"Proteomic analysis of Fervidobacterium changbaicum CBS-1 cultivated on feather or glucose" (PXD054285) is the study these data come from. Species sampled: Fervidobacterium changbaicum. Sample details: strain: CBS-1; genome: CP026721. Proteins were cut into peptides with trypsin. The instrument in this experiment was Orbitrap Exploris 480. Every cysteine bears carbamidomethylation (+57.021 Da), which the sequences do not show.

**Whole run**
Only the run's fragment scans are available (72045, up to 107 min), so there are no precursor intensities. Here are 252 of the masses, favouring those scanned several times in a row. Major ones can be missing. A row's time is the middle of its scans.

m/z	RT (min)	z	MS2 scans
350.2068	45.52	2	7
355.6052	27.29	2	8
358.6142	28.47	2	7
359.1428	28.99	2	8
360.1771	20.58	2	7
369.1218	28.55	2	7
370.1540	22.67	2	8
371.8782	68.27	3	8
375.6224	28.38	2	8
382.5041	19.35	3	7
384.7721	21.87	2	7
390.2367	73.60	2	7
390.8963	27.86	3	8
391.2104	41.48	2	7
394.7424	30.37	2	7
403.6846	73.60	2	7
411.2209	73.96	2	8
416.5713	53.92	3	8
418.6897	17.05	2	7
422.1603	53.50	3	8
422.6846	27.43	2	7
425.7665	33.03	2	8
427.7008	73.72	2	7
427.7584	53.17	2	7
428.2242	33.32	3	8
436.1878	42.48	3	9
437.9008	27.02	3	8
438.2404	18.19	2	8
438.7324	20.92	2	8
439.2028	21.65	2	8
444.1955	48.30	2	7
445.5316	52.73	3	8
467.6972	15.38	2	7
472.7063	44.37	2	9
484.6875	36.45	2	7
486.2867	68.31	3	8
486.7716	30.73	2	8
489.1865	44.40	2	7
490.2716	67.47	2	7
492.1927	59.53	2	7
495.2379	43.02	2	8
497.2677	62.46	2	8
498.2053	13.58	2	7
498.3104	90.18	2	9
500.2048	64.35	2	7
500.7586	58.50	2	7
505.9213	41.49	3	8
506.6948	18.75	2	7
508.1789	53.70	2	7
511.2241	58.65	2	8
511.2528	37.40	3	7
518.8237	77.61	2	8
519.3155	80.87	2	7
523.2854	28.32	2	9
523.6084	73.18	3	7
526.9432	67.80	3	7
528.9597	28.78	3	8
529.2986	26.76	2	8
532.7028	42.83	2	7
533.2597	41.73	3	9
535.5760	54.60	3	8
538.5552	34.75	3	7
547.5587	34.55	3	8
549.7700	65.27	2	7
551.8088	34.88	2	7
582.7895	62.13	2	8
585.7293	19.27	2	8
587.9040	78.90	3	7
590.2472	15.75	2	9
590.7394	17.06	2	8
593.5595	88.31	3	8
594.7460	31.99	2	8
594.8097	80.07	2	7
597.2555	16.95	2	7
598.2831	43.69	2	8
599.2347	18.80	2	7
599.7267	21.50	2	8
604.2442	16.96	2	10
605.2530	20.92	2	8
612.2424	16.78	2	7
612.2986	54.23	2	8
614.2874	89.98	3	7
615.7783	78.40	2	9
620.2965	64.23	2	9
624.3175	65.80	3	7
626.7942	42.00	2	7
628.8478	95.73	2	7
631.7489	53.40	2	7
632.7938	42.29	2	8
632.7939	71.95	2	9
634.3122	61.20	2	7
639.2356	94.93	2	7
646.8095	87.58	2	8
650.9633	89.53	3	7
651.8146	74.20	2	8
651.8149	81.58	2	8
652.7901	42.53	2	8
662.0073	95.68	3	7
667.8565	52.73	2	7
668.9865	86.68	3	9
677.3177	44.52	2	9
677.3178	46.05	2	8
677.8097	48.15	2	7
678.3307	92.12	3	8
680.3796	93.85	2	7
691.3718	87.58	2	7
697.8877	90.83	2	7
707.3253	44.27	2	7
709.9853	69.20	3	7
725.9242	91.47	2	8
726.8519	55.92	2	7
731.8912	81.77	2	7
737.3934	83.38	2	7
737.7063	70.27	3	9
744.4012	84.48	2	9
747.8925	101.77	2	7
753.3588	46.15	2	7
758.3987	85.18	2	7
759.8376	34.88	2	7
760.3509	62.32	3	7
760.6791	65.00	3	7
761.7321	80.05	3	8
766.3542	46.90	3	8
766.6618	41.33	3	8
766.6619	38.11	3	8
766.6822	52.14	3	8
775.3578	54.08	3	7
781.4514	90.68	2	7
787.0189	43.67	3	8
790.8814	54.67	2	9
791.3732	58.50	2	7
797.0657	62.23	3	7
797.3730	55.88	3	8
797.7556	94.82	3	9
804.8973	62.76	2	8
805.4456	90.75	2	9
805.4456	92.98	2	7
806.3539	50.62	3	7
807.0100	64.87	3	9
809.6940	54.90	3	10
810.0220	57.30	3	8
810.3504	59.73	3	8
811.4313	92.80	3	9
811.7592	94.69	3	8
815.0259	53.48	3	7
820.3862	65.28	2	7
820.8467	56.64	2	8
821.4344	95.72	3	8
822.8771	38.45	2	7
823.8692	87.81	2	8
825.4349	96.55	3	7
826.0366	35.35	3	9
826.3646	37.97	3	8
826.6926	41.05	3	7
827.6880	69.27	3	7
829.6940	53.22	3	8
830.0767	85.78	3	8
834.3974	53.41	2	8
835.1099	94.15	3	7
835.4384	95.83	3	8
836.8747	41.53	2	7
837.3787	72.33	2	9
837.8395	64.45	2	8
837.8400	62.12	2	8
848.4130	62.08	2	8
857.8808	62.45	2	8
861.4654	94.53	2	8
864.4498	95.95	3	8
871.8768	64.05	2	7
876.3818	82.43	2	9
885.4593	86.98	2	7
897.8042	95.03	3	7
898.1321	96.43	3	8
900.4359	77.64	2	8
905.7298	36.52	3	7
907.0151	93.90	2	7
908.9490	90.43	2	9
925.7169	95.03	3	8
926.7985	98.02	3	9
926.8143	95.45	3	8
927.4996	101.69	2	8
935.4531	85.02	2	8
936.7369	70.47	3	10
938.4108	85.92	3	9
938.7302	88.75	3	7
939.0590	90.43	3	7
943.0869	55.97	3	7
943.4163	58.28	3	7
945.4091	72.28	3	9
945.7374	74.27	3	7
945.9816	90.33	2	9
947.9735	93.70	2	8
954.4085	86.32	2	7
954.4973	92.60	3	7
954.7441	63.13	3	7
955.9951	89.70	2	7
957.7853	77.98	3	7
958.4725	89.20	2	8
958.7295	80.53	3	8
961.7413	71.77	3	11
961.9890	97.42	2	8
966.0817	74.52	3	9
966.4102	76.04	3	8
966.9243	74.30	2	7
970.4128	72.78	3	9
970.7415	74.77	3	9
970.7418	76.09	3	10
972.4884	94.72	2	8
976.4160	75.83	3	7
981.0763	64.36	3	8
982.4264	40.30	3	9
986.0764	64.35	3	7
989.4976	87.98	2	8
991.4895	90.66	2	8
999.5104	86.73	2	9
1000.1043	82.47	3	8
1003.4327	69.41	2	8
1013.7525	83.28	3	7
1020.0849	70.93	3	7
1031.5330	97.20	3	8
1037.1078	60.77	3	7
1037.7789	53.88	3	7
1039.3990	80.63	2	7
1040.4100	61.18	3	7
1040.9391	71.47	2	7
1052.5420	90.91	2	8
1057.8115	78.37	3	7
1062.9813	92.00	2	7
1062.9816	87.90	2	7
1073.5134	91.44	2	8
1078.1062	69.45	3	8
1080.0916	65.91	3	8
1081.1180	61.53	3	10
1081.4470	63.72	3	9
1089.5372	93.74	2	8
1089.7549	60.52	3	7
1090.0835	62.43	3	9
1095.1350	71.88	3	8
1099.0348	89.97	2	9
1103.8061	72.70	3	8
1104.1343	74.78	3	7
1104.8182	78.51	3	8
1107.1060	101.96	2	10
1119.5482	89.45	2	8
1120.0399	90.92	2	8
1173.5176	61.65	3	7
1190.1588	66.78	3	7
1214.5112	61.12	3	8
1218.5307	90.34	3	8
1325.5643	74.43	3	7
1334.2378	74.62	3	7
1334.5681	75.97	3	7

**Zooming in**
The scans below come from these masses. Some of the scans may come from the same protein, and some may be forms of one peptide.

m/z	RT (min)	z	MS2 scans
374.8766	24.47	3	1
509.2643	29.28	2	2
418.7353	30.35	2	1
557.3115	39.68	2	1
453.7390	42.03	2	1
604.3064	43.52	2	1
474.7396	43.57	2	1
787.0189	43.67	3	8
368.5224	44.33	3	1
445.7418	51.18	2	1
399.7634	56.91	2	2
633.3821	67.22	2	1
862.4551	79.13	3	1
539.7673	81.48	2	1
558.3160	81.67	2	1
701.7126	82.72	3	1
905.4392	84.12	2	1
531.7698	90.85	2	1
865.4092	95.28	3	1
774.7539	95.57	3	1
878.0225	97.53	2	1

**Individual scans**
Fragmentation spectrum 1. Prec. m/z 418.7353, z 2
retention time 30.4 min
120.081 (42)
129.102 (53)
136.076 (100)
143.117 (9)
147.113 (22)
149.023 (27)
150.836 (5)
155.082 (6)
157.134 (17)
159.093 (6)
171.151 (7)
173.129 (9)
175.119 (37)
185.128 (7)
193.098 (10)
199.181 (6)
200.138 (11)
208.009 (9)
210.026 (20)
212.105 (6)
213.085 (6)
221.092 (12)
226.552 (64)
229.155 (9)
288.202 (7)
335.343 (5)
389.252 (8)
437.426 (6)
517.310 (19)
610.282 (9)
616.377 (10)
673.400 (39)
Fragment annotation: 175.119 (y1 +R), 288.202 (y2 +L), 389.252 (y3 +T), 517.310 (y4 +Q), 616.377 (y5 +V), 673.400 (y6 +G), 221.092 (b2 +YG), 193.098 (a2), 136.076 (imm. Y)
Hits:
#1 YGVQTLR (prob. 99%)
Protein: Glycoside hydrolase (CBS1_09440, A0ABX5QUG4)

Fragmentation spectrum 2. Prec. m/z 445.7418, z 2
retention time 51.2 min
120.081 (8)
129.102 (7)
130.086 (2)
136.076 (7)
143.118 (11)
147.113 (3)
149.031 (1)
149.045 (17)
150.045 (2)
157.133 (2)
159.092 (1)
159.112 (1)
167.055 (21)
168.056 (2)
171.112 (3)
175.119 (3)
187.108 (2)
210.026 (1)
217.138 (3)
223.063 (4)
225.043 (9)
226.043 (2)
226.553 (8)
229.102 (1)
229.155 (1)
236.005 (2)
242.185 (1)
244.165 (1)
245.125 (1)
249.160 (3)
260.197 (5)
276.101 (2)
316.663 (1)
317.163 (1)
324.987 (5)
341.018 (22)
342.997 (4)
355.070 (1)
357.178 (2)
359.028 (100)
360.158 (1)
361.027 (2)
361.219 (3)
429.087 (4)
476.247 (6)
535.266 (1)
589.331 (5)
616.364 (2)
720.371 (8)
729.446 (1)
Fragment annotation: 175.119 (y1 +R), 361.219 (y3 +VS), 476.247 (y4 +D), 589.331 (y5 +I), 720.371 (y6 +M), 171.112 (b2 +GI), 245.125 (y2-17), 143.118 (a2)
Hits:
#1 GIMIDVSR (prob. 90%)
Protein: Glycoside hydrolase (CBS1_09440, A0ABX5QUG4)

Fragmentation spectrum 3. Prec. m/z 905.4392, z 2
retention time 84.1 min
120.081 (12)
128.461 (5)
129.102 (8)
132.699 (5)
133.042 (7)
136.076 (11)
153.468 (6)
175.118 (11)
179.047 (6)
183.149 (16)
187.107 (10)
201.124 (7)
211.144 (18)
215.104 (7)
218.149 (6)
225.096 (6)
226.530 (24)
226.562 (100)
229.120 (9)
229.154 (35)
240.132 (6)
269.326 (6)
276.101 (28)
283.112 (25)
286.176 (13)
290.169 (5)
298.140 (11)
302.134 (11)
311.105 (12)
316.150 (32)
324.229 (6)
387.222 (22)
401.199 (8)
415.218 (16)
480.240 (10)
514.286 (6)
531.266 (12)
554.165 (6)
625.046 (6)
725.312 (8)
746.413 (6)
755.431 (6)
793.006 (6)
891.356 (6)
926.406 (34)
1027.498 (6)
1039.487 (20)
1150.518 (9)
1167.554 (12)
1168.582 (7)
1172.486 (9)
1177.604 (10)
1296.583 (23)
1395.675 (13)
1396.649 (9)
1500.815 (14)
Fragment annotation: 218.149 (y2 +AK), 480.240 (y4 +DF), 926.406 (y8), 1039.487 (y9 +I), 1167.554 (y10 +Q), 1296.583 (y11 +E), 1395.675 (y12 +V), 201.124 (b2 +LS), 316.150 (b3 +D), 415.218 (b4 +V), 514.286 (b5 +V), 129.102 (y1-18), 1150.518 (y10-17), 298.140 (b3-18), 387.222 (a4), 302.134 (SDV internal), 120.081 (imm. F)
Hits:
#1 LSDVVEQISNNMDFAK (prob. 99%)
Protein: Glycoside hydrolase (CBS1_09440, A0ABX5QUG4)

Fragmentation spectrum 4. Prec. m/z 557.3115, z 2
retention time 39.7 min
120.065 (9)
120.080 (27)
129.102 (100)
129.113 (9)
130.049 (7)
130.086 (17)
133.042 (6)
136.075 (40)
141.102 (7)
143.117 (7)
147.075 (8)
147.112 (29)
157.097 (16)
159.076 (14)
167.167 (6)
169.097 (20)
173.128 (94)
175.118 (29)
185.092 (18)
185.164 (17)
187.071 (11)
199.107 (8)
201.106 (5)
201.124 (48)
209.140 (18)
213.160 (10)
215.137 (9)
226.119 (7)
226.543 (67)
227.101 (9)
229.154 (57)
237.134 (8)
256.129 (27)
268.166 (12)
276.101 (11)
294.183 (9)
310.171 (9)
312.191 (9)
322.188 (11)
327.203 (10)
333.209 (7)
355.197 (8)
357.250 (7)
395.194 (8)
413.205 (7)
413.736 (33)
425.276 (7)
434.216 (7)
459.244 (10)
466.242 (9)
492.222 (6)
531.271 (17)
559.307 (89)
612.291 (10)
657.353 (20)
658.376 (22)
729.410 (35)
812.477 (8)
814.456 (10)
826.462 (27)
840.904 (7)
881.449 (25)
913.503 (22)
Fragment annotation: 147.112 (y1 +K), 333.209 (y3 +SV), 559.307 (y5 +PE), 658.376 (y6 +V), 729.410 (y7 +A), 826.462 (y8 +P), 413.736 (y8^2+), 913.503 (y9 +S), 201.124 (b2 +SI), 129.102 (y1-18), 130.086 (y1-17), 229.154 (y2-17), 173.128 (a2), 256.129 (SPA internal), 268.166 (PAV internal), 355.197 (SPAV internal), 413.205 (VPES internal)
Hits:
#1 SISPAVPESVK (prob. 99%)
Protein: Glycoside hydrolase (CBS1_09440, A0ABX5QUG4)

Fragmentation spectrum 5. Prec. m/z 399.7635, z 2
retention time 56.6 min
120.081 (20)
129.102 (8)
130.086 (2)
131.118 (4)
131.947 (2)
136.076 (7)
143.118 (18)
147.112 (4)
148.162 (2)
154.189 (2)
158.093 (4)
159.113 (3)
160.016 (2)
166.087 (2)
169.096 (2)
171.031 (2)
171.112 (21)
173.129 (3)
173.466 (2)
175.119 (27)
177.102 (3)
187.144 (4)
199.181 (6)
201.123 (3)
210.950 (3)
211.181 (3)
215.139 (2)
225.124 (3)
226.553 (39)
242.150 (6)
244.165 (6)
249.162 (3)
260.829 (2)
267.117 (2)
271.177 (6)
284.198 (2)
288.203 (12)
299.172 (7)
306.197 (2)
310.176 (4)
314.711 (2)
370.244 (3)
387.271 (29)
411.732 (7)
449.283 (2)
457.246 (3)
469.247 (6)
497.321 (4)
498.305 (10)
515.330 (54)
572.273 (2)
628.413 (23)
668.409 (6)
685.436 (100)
Fragment annotation: 175.119 (y1 +R), 288.203 (y2 +L), 387.271 (y3 +V), 515.330 (y4 +Q), 628.413 (y5 +L), 314.711 (y5^2+), 685.436 (y6 +G), 171.112 (b2 +LG), 284.198 (b3 +L), 158.093 (y1-17), 271.177 (y2-17), 370.244 (y3-17), 497.321 (y4-18), 498.305 (y4-17), 306.197 (y5-17^2+), 668.409 (y6-17), 143.118 (a2), 242.150 (LQ internal), 299.172 (GLQ internal)
Hits:
#1 LGLQVLR (prob. 99%)
Protein: Glycoside hydrolase (CBS1_09440, A0ABX5QUG4)

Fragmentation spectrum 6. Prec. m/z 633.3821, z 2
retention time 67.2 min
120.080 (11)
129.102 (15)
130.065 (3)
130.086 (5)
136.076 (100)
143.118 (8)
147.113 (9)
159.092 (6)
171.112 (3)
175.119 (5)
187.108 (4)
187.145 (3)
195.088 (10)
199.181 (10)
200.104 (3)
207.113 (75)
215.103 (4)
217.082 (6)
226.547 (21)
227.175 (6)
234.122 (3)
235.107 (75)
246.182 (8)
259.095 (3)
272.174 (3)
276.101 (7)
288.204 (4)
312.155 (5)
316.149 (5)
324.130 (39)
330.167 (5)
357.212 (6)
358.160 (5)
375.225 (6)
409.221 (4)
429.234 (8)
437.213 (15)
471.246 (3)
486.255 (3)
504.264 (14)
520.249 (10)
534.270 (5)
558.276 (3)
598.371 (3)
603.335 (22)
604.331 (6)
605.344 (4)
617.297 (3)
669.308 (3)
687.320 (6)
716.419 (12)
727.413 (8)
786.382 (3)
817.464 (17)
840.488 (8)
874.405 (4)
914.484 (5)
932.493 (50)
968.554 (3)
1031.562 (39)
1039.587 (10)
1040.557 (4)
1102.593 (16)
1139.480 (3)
Fragment annotation: 175.119 (y1 +R), 272.174 (y2 +P), 598.371 (y5 +VIN), 727.413 (y6 +E), 840.488 (y7 +I), 968.554 (y8 +Q), 1039.587 (y9 +A), 227.175 (b2 +LI), 199.181 (a2)
Hits:
#1 LIAQIEVINPR (prob. 75%)
#2 anything else (prob. 25%)
Protein: Type-4 uracil-DNA glycosylase (CBS1_00830, A0ABX5QQ53), if the peptide is right

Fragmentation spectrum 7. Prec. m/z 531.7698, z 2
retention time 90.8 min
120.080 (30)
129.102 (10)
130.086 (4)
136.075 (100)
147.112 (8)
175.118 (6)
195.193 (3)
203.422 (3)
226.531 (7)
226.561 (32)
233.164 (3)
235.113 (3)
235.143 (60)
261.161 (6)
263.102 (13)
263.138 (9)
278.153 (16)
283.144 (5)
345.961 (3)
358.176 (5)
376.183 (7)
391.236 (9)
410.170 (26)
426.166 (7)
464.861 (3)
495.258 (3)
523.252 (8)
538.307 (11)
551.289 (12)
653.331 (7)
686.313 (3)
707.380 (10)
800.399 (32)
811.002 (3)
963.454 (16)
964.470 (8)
Fragment annotation: 147.112 (y1 +K), 278.153 (y2 +M), 391.236 (y3 +L), 538.307 (y4 +F), 653.331 (y5 +D), 800.399 (y6 +F), 963.454 (y7 +Y), 263.138 (b2 +VY), 129.102 (y1-18), 130.086 (y1-17), 235.143 (a2), 523.252 (precursor-17^2+), 233.164 (FL-28 internal), 261.161 (FL internal), 263.102 (FD internal), 376.183 (DFL internal), 410.170 (FDF internal), 426.166 (YFD internal), 120.080 (imm. F), 136.075 (imm. Y)
Hits:
#1 VYFDFLMK (prob. 99%)
Protein: Glycoside hydrolase (CBS1_09440, A0ABX5QUG4)

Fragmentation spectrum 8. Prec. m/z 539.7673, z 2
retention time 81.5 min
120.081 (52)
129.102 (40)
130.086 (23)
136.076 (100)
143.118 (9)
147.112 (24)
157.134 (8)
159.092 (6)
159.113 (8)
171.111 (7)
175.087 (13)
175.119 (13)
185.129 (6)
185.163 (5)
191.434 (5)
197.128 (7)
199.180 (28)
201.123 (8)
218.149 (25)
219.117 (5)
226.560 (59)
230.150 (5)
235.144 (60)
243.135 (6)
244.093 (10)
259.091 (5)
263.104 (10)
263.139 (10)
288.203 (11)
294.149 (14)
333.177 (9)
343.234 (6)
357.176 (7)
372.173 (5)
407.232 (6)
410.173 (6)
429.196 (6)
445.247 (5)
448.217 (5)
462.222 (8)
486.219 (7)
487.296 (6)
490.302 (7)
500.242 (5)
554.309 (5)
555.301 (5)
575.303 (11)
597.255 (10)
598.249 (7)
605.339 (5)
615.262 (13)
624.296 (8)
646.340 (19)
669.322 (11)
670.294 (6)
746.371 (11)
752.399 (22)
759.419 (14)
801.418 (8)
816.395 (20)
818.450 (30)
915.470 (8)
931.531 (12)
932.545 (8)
Relative to scan 7, the neutral mass is about 15.99 Da heavier. The peaks in common include that scan's b2 and y1. Shifted by that mass: that scan's y2 to 294.149, y3 to 407.232, y4 to 554.309, y5 to 669.322, y6 to 816.395.
Fragment annotation: 147.112 (y1 +K), 294.149 (y2 +M[Oxidation]), 407.232 (y3 +L), 554.309 (y4 +F), 669.322 (y5 +D), 816.395 (y6 +F), 263.139 (b2 +VY), 129.102 (y1-18), 130.086 (y1-17), 230.150 (y2-64), 343.234 (y3-64), 490.302 (y4-64), 752.399 (y6-64), 235.144 (a2), 410.173 (FDF internal), 120.081 (imm. F), 136.076 (imm. Y)
Hits:
#1 VYFDFLM[Oxidation]K (prob. 99%)
Protein: Glycoside hydrolase (CBS1_09440, A0ABX5QUG4)

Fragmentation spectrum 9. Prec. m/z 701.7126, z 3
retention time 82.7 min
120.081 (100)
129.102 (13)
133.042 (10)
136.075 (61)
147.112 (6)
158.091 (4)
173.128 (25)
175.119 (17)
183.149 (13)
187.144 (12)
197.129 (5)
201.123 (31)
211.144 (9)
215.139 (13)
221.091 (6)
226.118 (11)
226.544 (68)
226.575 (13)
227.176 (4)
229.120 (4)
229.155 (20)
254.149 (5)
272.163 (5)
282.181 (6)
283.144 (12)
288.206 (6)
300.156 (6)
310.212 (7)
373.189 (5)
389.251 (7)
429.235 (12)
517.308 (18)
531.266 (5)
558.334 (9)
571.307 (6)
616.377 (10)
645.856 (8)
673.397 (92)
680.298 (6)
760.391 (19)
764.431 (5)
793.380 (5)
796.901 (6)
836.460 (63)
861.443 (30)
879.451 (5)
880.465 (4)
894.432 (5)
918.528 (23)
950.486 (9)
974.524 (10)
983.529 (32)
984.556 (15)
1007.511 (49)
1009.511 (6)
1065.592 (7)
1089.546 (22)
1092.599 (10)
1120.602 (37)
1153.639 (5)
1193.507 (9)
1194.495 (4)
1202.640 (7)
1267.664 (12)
Compared with scan 1, this peptide measures about 1266.66 Da heavier. The peaks in common include scan 1's y1, y2, y3, y4, y5 and y6.
Fragment annotation: 175.119 (y1 +R), 288.206 (y2 +L), 389.251 (y3 +T), 517.308 (y4 +Q), 616.377 (y5 +V), 673.397 (y6 +G), 836.460 (y7 +Y), 983.529 (y8 +F), 1153.639 (y10 +GL), 215.139 (b2 +IT), 764.431 (b7), 879.451 (b8 +D), 950.486 (b9 +A), 1007.511 (b10 +G), 1120.602 (b11 +L), 1267.664 (b12 +F), 158.091 (y1-17), 197.129 (b2-18), 310.212 (b3-18), 861.443 (b8-18), 187.144 (a2), 1092.599 (a11), 221.091 (YG internal), 227.176 (II internal), 120.081 (imm. F), 136.075 (imm. Y)
Hits:
#1 ITIIAHDDAGLFYGVQTLR (prob. 99%)
Protein: Glycoside hydrolase (CBS1_09440, A0ABX5QUG4)

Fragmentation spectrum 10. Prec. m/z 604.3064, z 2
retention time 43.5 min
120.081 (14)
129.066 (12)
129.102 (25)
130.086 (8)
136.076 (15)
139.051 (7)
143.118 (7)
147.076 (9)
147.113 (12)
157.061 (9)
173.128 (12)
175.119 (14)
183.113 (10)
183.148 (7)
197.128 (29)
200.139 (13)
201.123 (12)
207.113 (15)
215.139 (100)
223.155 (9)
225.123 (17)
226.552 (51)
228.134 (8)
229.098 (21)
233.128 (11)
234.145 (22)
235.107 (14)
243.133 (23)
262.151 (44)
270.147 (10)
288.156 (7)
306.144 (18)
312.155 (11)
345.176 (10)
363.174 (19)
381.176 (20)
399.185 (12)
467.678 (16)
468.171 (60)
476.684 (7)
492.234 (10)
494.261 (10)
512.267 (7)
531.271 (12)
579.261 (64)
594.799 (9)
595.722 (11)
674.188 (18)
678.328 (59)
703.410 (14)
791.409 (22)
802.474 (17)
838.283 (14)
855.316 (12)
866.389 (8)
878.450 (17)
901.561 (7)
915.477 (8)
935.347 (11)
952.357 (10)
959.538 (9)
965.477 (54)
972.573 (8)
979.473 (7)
Fragment annotation: 147.113 (y1 +K), 234.145 (y2 +S), 492.234 (y4 +EE), 579.261 (y5 +S), 678.328 (y6 +V), 791.409 (y7 +L), 878.450 (y8 +S), 965.477 (y9 +S), 243.133 (b2 +EL), 129.102 (y1-18), 130.086 (y1-17), 345.176 (y3-18), 531.271 (y10-17^2+), 225.123 (b2-18), 312.155 (b3-18), 399.185 (b4-18), 512.267 (b5-18), 215.139 (a2), 270.147 (LSS-18 internal), 288.156 (LSS internal)
Hits:
#1 ELSSLVSEESK (prob. 99%)
Protein: Glycoside hydrolase (CBS1_09440, A0ABX5QUG4)

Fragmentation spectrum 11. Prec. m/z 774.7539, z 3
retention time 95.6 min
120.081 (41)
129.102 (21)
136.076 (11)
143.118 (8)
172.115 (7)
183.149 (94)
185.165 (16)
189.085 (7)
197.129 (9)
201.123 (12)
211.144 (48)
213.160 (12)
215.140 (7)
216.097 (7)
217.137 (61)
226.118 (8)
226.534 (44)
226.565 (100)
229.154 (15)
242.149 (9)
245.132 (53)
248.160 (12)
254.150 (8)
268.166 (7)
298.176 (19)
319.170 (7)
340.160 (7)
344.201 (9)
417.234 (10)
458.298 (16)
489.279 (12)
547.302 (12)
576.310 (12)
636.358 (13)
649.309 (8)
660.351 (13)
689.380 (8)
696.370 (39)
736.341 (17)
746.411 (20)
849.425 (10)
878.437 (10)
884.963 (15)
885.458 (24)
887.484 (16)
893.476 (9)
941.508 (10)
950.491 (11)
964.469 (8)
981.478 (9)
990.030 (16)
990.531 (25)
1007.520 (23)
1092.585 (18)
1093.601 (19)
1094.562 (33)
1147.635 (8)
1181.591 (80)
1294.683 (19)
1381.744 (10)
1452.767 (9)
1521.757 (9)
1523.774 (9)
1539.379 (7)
Fragment annotation: 248.160 (y2 +TK), 458.298 (y4 +PI), 887.484 (y8), 1147.635 (y10 +FL), 1381.744 (y12 +SF), 1452.767 (y13 +A), 884.963 (y17^2+), 990.030 (y19^2+ +PL), 660.351 (y19^3+), 245.132 (b2 +MI), 344.201 (b3 +V), 941.508 (b10), 129.102 (y1-18), 217.137 (a2), 268.166 (PLG internal), 120.081 (imm. F), 885.458 (y17^2+ isotope), 990.531 (y19^2+ isotope)
Hits:
#1 MIVPLGSTAASFFLGKDEPITK (prob. 90%)
Protein: Type-4 uracil-DNA glycosylase (CBS1_00830, A0ABX5QQ53)

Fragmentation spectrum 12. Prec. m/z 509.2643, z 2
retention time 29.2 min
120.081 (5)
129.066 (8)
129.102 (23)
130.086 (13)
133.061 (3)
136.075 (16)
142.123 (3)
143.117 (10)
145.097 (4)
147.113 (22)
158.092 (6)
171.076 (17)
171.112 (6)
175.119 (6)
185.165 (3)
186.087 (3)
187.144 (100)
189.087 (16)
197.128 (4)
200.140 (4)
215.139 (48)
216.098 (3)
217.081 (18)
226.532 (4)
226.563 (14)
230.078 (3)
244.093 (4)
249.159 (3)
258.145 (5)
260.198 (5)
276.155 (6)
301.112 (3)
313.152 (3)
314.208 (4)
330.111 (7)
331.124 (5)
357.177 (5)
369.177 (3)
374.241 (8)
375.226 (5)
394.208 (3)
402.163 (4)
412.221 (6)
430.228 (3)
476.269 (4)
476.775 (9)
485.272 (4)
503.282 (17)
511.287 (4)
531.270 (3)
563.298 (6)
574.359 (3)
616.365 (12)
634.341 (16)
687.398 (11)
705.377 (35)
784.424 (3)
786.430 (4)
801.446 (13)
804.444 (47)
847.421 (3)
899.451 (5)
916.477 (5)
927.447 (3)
Fragment annotation: 147.113 (y1 +K), 260.198 (y2 +I), 374.241 (y3 +N), 503.282 (y4 +E), 616.365 (y5 +I), 687.398 (y6 +A), 801.446 (y7 +N), 916.477 (y8 +D), 217.081 (b2 +TD), 331.124 (b3 +N), 402.163 (b4 +A), 129.102 (y1-18), 130.086 (y1-17), 485.272 (y4-18), 784.424 (y7-17), 899.451 (y8-17), 189.087 (a2), 301.112 (DNA internal), 357.177 (IEN internal)
Hits:
#1 TDNAIENIK (prob. 99%)
Protein: Glycoside hydrolase (CBS1_09440, A0ABX5QUG4)
Likely interfering peptide: TLVAASTVEK (2+, m/z 509.79): 215.139 (b2), 276.155 (y2), 314.208 (b3), 375.226 (y3), 476.269 (y4), 634.341 (y6), 705.377 (y7), 804.444 (y8)

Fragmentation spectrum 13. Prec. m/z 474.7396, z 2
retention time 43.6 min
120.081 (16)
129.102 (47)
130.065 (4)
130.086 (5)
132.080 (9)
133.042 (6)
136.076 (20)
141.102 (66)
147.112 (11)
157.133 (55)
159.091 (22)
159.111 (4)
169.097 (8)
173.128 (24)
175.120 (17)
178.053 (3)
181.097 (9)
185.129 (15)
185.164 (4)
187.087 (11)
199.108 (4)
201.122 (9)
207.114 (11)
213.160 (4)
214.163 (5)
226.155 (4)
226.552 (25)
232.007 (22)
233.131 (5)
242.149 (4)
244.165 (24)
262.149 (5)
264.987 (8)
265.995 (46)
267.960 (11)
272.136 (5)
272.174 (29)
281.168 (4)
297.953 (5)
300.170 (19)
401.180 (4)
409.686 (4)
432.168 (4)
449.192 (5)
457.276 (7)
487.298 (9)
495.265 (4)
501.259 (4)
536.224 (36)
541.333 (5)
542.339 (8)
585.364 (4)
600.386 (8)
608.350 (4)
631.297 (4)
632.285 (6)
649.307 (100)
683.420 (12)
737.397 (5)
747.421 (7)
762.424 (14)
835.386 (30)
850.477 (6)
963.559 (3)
Fragment annotation: 175.120 (y1 +R), 449.192 (y3 +CN), 536.224 (y4 +S), 649.307 (y5 +L), 835.386 (y6 +W), 300.170 (b2 +IW), 272.136 (y2-17), 432.168 (y3-17), 631.297 (y5-18), 632.285 (y5-17), 409.686 (y6-17^2+), 272.174 (a2), 133.042 (imm. C(cam)), 159.091 (imm. W)
Hits:
#1 IWLSCNR (prob. 99%)
Protein: Glycoside hydrolase (CBS1_09440, A0ABX5QUG4)
Likely interfering peptide: KYPAILEIHGGPK (3+, m/z 474.94): 147.112 (y1), 244.165 (y2), 495.265 (y5), 608.350 (y6), 737.397 (y7), 850.477 (y8), 963.559 (y9)

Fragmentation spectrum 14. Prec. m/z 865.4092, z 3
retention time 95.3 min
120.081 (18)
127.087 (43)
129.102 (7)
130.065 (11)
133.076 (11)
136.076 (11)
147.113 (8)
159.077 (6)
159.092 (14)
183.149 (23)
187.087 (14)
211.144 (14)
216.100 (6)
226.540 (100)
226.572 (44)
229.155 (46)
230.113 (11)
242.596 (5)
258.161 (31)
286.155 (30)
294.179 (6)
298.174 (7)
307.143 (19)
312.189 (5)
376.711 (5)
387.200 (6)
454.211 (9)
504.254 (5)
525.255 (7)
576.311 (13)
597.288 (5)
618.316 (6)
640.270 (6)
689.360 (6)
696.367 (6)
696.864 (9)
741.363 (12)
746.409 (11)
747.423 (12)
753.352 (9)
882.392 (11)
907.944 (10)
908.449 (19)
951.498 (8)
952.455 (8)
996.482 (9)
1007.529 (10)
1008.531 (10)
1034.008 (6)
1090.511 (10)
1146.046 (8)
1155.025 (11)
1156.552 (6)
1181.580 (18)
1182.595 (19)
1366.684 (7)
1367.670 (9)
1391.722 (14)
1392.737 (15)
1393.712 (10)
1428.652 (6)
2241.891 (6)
Fragment annotation: 147.113 (y1 +K), 307.143 (y2 +C), 454.211 (y3 +F), 525.255 (y4 +A), 640.270 (y5 +D), 753.352 (y6 +L), 882.392 (y7 +E), 907.944 (y15^2+), 1090.511 (y18^2+ +DYS), 1155.025 (y19^2+ +E), 286.155 (b2 +VW), 129.102 (y1-18), 1146.046 (y19-18^2+), 258.161 (a2), 387.200 (a3), 294.179 (PLT-18 internal), 298.174 (SPL internal), 312.189 (PLT internal), 120.081 (imm. F), 136.076 (imm. Y), 159.092 (imm. W), 908.449 (y15^2+ isotope)
Hits:
#1 VWEDYSPLTHEEIIELDAFCK (prob. 99%)
Protein: Glycoside hydrolase (CBS1_09440, A0ABX5QUG4)

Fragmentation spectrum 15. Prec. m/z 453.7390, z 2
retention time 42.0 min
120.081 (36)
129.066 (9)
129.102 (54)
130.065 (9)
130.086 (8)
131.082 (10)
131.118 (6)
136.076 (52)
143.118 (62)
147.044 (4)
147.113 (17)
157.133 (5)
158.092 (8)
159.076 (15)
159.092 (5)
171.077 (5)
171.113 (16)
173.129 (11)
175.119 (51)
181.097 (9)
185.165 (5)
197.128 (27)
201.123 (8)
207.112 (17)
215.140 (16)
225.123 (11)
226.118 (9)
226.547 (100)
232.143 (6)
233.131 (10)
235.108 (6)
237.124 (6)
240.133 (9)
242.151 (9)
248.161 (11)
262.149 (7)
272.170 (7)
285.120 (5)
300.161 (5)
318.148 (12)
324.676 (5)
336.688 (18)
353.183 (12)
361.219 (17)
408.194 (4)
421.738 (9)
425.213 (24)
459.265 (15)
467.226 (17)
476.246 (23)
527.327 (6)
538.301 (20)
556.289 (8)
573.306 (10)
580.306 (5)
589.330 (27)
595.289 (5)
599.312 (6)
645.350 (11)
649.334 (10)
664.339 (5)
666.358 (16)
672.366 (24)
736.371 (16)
Compared with scan 2, this peptide measures about 15.99 Da heavier. Shared peaks include that scan's b2, y1, y3, y4 and y5. Moved by the same mass: that scan's y6 to 736.371.
Fragment annotation: 175.119 (y1 +R), 262.149 (y2 +S), 361.219 (y3 +V), 476.246 (y4 +D), 589.330 (y5 +I), 736.371 (y6 +M[Oxidation]), 171.113 (b2 +GI), 318.148 (b3 +M[Oxidation]), 158.092 (y1-17), 672.366 (y6-64), 143.118 (a2), 421.738 (precursor-64^2+)
Hits:
#1 GIM[Oxidation]IDVSR (prob. 99%)
Protein: Glycoside hydrolase (CBS1_09440, A0ABX5QUG4)

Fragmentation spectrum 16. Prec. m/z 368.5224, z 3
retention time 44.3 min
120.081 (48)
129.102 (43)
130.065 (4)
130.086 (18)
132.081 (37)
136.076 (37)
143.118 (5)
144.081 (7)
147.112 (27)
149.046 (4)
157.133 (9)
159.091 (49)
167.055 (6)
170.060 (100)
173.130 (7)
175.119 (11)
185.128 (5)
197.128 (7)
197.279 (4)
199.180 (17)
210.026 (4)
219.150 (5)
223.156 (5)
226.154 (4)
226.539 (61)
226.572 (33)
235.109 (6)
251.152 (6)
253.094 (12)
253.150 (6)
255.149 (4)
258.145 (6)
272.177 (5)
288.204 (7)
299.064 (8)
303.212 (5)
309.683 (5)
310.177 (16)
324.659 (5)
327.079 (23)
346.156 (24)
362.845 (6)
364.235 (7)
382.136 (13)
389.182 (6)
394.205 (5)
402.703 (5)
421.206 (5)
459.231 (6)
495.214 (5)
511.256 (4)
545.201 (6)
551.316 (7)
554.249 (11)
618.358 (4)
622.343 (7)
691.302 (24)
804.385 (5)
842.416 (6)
Fragment annotation: 147.112 (y1 +K), 310.177 (y2 +Y), 554.249 (y4 +DE), 691.302 (y5 +H), 346.156 (y5^2+), 804.385 (y6 +I), 402.703 (y6^2+), 459.231 (y7^2+ +L), 129.102 (y1-18), 130.086 (y1-17), 421.206 (y3-18), 272.177 (a2), 362.845 (precursor-17^3+), 364.235 (LIH internal), 382.136 (HDE internal), 545.201 (HDEY internal), 136.076 (imm. Y), 159.091 (imm. W)
Hits:
#1 WLIHDEYK (prob. 99%)
Protein: Glycoside hydrolase (CBS1_09440, A0ABX5QUG4)

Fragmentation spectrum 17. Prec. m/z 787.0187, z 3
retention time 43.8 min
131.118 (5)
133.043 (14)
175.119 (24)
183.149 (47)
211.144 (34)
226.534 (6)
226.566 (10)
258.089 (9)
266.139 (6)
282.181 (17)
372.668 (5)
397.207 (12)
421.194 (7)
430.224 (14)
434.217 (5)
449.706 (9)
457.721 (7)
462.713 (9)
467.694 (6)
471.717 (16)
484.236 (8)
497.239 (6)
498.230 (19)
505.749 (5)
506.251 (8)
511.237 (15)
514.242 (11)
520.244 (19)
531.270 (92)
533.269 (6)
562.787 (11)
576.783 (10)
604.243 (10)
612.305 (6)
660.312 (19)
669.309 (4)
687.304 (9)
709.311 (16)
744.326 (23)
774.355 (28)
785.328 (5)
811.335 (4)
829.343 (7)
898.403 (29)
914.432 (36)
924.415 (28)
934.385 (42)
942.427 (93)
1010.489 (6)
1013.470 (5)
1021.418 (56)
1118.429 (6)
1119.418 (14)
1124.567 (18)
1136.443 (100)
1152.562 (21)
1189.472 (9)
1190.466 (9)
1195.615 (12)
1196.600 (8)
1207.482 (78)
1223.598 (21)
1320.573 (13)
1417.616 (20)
Fragment annotation: -
Hits: unknown

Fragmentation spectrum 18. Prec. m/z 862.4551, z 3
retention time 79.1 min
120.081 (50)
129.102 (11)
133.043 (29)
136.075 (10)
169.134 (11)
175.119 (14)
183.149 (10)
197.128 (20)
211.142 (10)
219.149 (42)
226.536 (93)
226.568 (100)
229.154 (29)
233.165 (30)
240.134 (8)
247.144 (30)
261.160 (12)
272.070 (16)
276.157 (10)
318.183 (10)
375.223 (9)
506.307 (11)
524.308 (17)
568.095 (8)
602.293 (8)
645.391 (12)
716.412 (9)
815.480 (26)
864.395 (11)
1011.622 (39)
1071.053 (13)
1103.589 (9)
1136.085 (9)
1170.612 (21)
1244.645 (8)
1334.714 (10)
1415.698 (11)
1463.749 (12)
Fragment annotation: -
Hits: unassigned

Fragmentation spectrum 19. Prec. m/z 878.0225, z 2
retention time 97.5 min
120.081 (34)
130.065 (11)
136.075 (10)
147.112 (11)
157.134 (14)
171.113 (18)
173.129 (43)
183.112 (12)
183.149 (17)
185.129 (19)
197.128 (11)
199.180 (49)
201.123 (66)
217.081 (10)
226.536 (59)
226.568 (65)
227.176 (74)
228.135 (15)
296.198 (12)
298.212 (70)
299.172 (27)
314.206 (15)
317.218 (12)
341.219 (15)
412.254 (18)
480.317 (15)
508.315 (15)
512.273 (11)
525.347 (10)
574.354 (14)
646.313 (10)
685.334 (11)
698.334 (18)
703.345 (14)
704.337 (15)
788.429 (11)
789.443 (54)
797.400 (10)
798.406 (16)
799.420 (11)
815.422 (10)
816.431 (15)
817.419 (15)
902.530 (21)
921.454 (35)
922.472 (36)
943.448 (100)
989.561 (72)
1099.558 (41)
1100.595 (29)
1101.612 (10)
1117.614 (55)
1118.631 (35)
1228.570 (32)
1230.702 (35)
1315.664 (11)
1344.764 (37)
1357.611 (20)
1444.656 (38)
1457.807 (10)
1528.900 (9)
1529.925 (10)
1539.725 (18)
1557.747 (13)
Fragment annotation: 147.112 (y1 +K), 317.218 (y3 +GL), 574.354 (y6 +GSL), 789.443 (y8 +TN), 902.530 (y9 +I), 989.561 (y10 +S), 1117.614 (y11 +Q), 1230.702 (y12 +L), 1344.764 (y13 +N), 227.176 (b2 +IL), 298.212 (b3 +A), 1100.595 (y11-17), 508.315 (b5-17), 199.180 (a2), 299.172 (ALN internal), 341.219 (LNL internal), 412.254 (LALN internal)
Hits:
#1 ILALNLQSITNGSLGLK (prob. 99%)
Protein: Branched-chain amino acid ABC transporter permease (CBS1_05010, A0ABX5QSS0)

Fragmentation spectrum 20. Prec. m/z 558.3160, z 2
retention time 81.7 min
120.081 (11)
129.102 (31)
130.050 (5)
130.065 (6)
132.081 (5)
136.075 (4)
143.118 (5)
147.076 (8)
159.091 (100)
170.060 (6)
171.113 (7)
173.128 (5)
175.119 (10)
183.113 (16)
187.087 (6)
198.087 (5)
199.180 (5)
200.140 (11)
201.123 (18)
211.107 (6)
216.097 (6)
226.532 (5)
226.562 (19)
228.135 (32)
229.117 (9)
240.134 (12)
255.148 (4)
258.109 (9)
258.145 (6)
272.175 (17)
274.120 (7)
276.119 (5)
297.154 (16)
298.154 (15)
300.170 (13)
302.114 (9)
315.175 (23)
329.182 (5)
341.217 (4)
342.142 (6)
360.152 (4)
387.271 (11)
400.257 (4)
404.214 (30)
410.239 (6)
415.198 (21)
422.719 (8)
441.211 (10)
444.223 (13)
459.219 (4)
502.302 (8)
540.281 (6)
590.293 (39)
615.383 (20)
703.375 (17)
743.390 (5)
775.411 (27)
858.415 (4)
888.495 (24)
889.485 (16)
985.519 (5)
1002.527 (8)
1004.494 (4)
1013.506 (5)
Fragment annotation: 175.119 (y1 +R), 387.271 (y3 +VL), 502.302 (y4 +D), 615.383 (y5 +L), 775.411 (y6 +C), 888.495 (y7 +L), 1002.527 (y8 +N), 228.135 (b2 +LN), 341.217 (b3 +L), 985.519 (y8-17), 211.107 (b2-17), 200.140 (a2)
Hits:
#1 LNLCLDVLR (prob. 99%)
Protein: 4-diphosphocytidyl-2-C-methyl-D-erythritol kinase (ispE, A0ABX5QSX9)

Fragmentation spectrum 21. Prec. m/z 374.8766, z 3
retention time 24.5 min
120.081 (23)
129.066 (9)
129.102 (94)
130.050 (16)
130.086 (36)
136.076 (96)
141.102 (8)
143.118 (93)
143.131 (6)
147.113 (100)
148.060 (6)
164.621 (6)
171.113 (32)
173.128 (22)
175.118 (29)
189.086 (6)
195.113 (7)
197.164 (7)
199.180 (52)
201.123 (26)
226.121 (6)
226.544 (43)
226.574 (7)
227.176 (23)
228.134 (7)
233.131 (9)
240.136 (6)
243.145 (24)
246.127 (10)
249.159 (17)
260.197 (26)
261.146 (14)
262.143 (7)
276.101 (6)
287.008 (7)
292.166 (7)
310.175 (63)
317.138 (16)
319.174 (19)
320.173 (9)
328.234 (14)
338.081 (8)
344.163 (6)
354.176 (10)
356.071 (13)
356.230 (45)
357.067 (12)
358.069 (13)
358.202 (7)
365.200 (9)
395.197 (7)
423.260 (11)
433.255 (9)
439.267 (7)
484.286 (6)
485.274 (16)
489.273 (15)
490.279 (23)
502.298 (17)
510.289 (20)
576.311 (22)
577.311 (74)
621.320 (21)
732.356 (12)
Fragment annotation: 147.113 (y1 +K), 310.175 (y2 +Y), 423.260 (y3 +I), 510.289 (y4 +S), 243.145 (b3 +KGG), 356.230 (b4 +L), 485.274 (b5 +E), 129.102 (y1-18), 130.086 (y1-17), 292.166 (y2-18), 621.320 (y5-17), 226.121 (b3-17), 328.234 (a4), 228.134 (GGL internal), 136.076 (imm. Y)
Hits:
#1 KGGLEQSIYK (prob. 99%)
Protein: Glycoside hydrolase (CBS1_09440, A0ABX5QUG4)

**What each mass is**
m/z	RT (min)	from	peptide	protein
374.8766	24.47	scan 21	KGGLEQSIYK	Glycoside hydrolase (A0ABX5QUG4)
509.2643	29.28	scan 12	TDNAIENIK	Glycoside hydrolase (A0ABX5QUG4)
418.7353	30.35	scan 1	YGVQTLR	Glycoside hydrolase (A0ABX5QUG4)
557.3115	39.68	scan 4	SISPAVPESVK	Glycoside hydrolase (A0ABX5QUG4)
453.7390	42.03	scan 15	GIM[Oxidation]IDVSR	Glycoside hydrolase (A0ABX5QUG4)
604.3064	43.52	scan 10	ELSSLVSEESK	Glycoside hydrolase (A0ABX5QUG4)
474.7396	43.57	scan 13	IWLSCNR	Glycoside hydrolase (A0ABX5QUG4)
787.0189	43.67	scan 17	no label	-
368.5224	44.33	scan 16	WLIHDEYK	Glycoside hydrolase (A0ABX5QUG4)
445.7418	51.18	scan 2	GIMIDVSR	Glycoside hydrolase (A0ABX5QUG4)
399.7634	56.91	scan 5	LGLQVLR	Glycoside hydrolase (A0ABX5QUG4)
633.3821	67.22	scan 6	LIAQIEVINPR (uncertain)	Type-4 uracil-DNA glycosylase (A0ABX5QQ53), if the peptide is right
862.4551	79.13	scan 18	no label	-
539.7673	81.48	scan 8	VYFDFLM[Oxidation]K	Glycoside hydrolase (A0ABX5QUG4)
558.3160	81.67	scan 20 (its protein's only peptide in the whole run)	LNLCLDVLR	ispE (rests on one peptide)
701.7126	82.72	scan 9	ITIIAHDDAGLFYGVQTLR	Glycoside hydrolase (A0ABX5QUG4)
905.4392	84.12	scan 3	LSDVVEQISNNMDFAK	Glycoside hydrolase (A0ABX5QUG4)
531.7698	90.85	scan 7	VYFDFLMK	Glycoside hydrolase (A0ABX5QUG4)
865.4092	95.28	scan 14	VWEDYSPLTHEEIIELDAFCK	Glycoside hydrolase (A0ABX5QUG4)
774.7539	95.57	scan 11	MIVPLGSTAASFFLGKDEPITK	Type-4 uracil-DNA glycosylase (A0ABX5QQ53)
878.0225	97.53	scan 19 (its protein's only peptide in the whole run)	ILALNLQSITNGSLGLK	Branched-chain amino acid ABC transporter permease (A0ABX5QSS0) (rests on one peptide)

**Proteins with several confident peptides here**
- Scans 1, 2, 3, 4, 5, 7, 8, 9, 10, 12, 13, 14, 15, 16 and 21: 13 peptides of Glycoside hydrolase (CBS1_09440, A0ABX5QUG4). These scans cover residues 88-106, 133-140, 180-200, 219-226, 248-258, 303-310, 386-394, 522-555 and 588-604 of its 621 residues.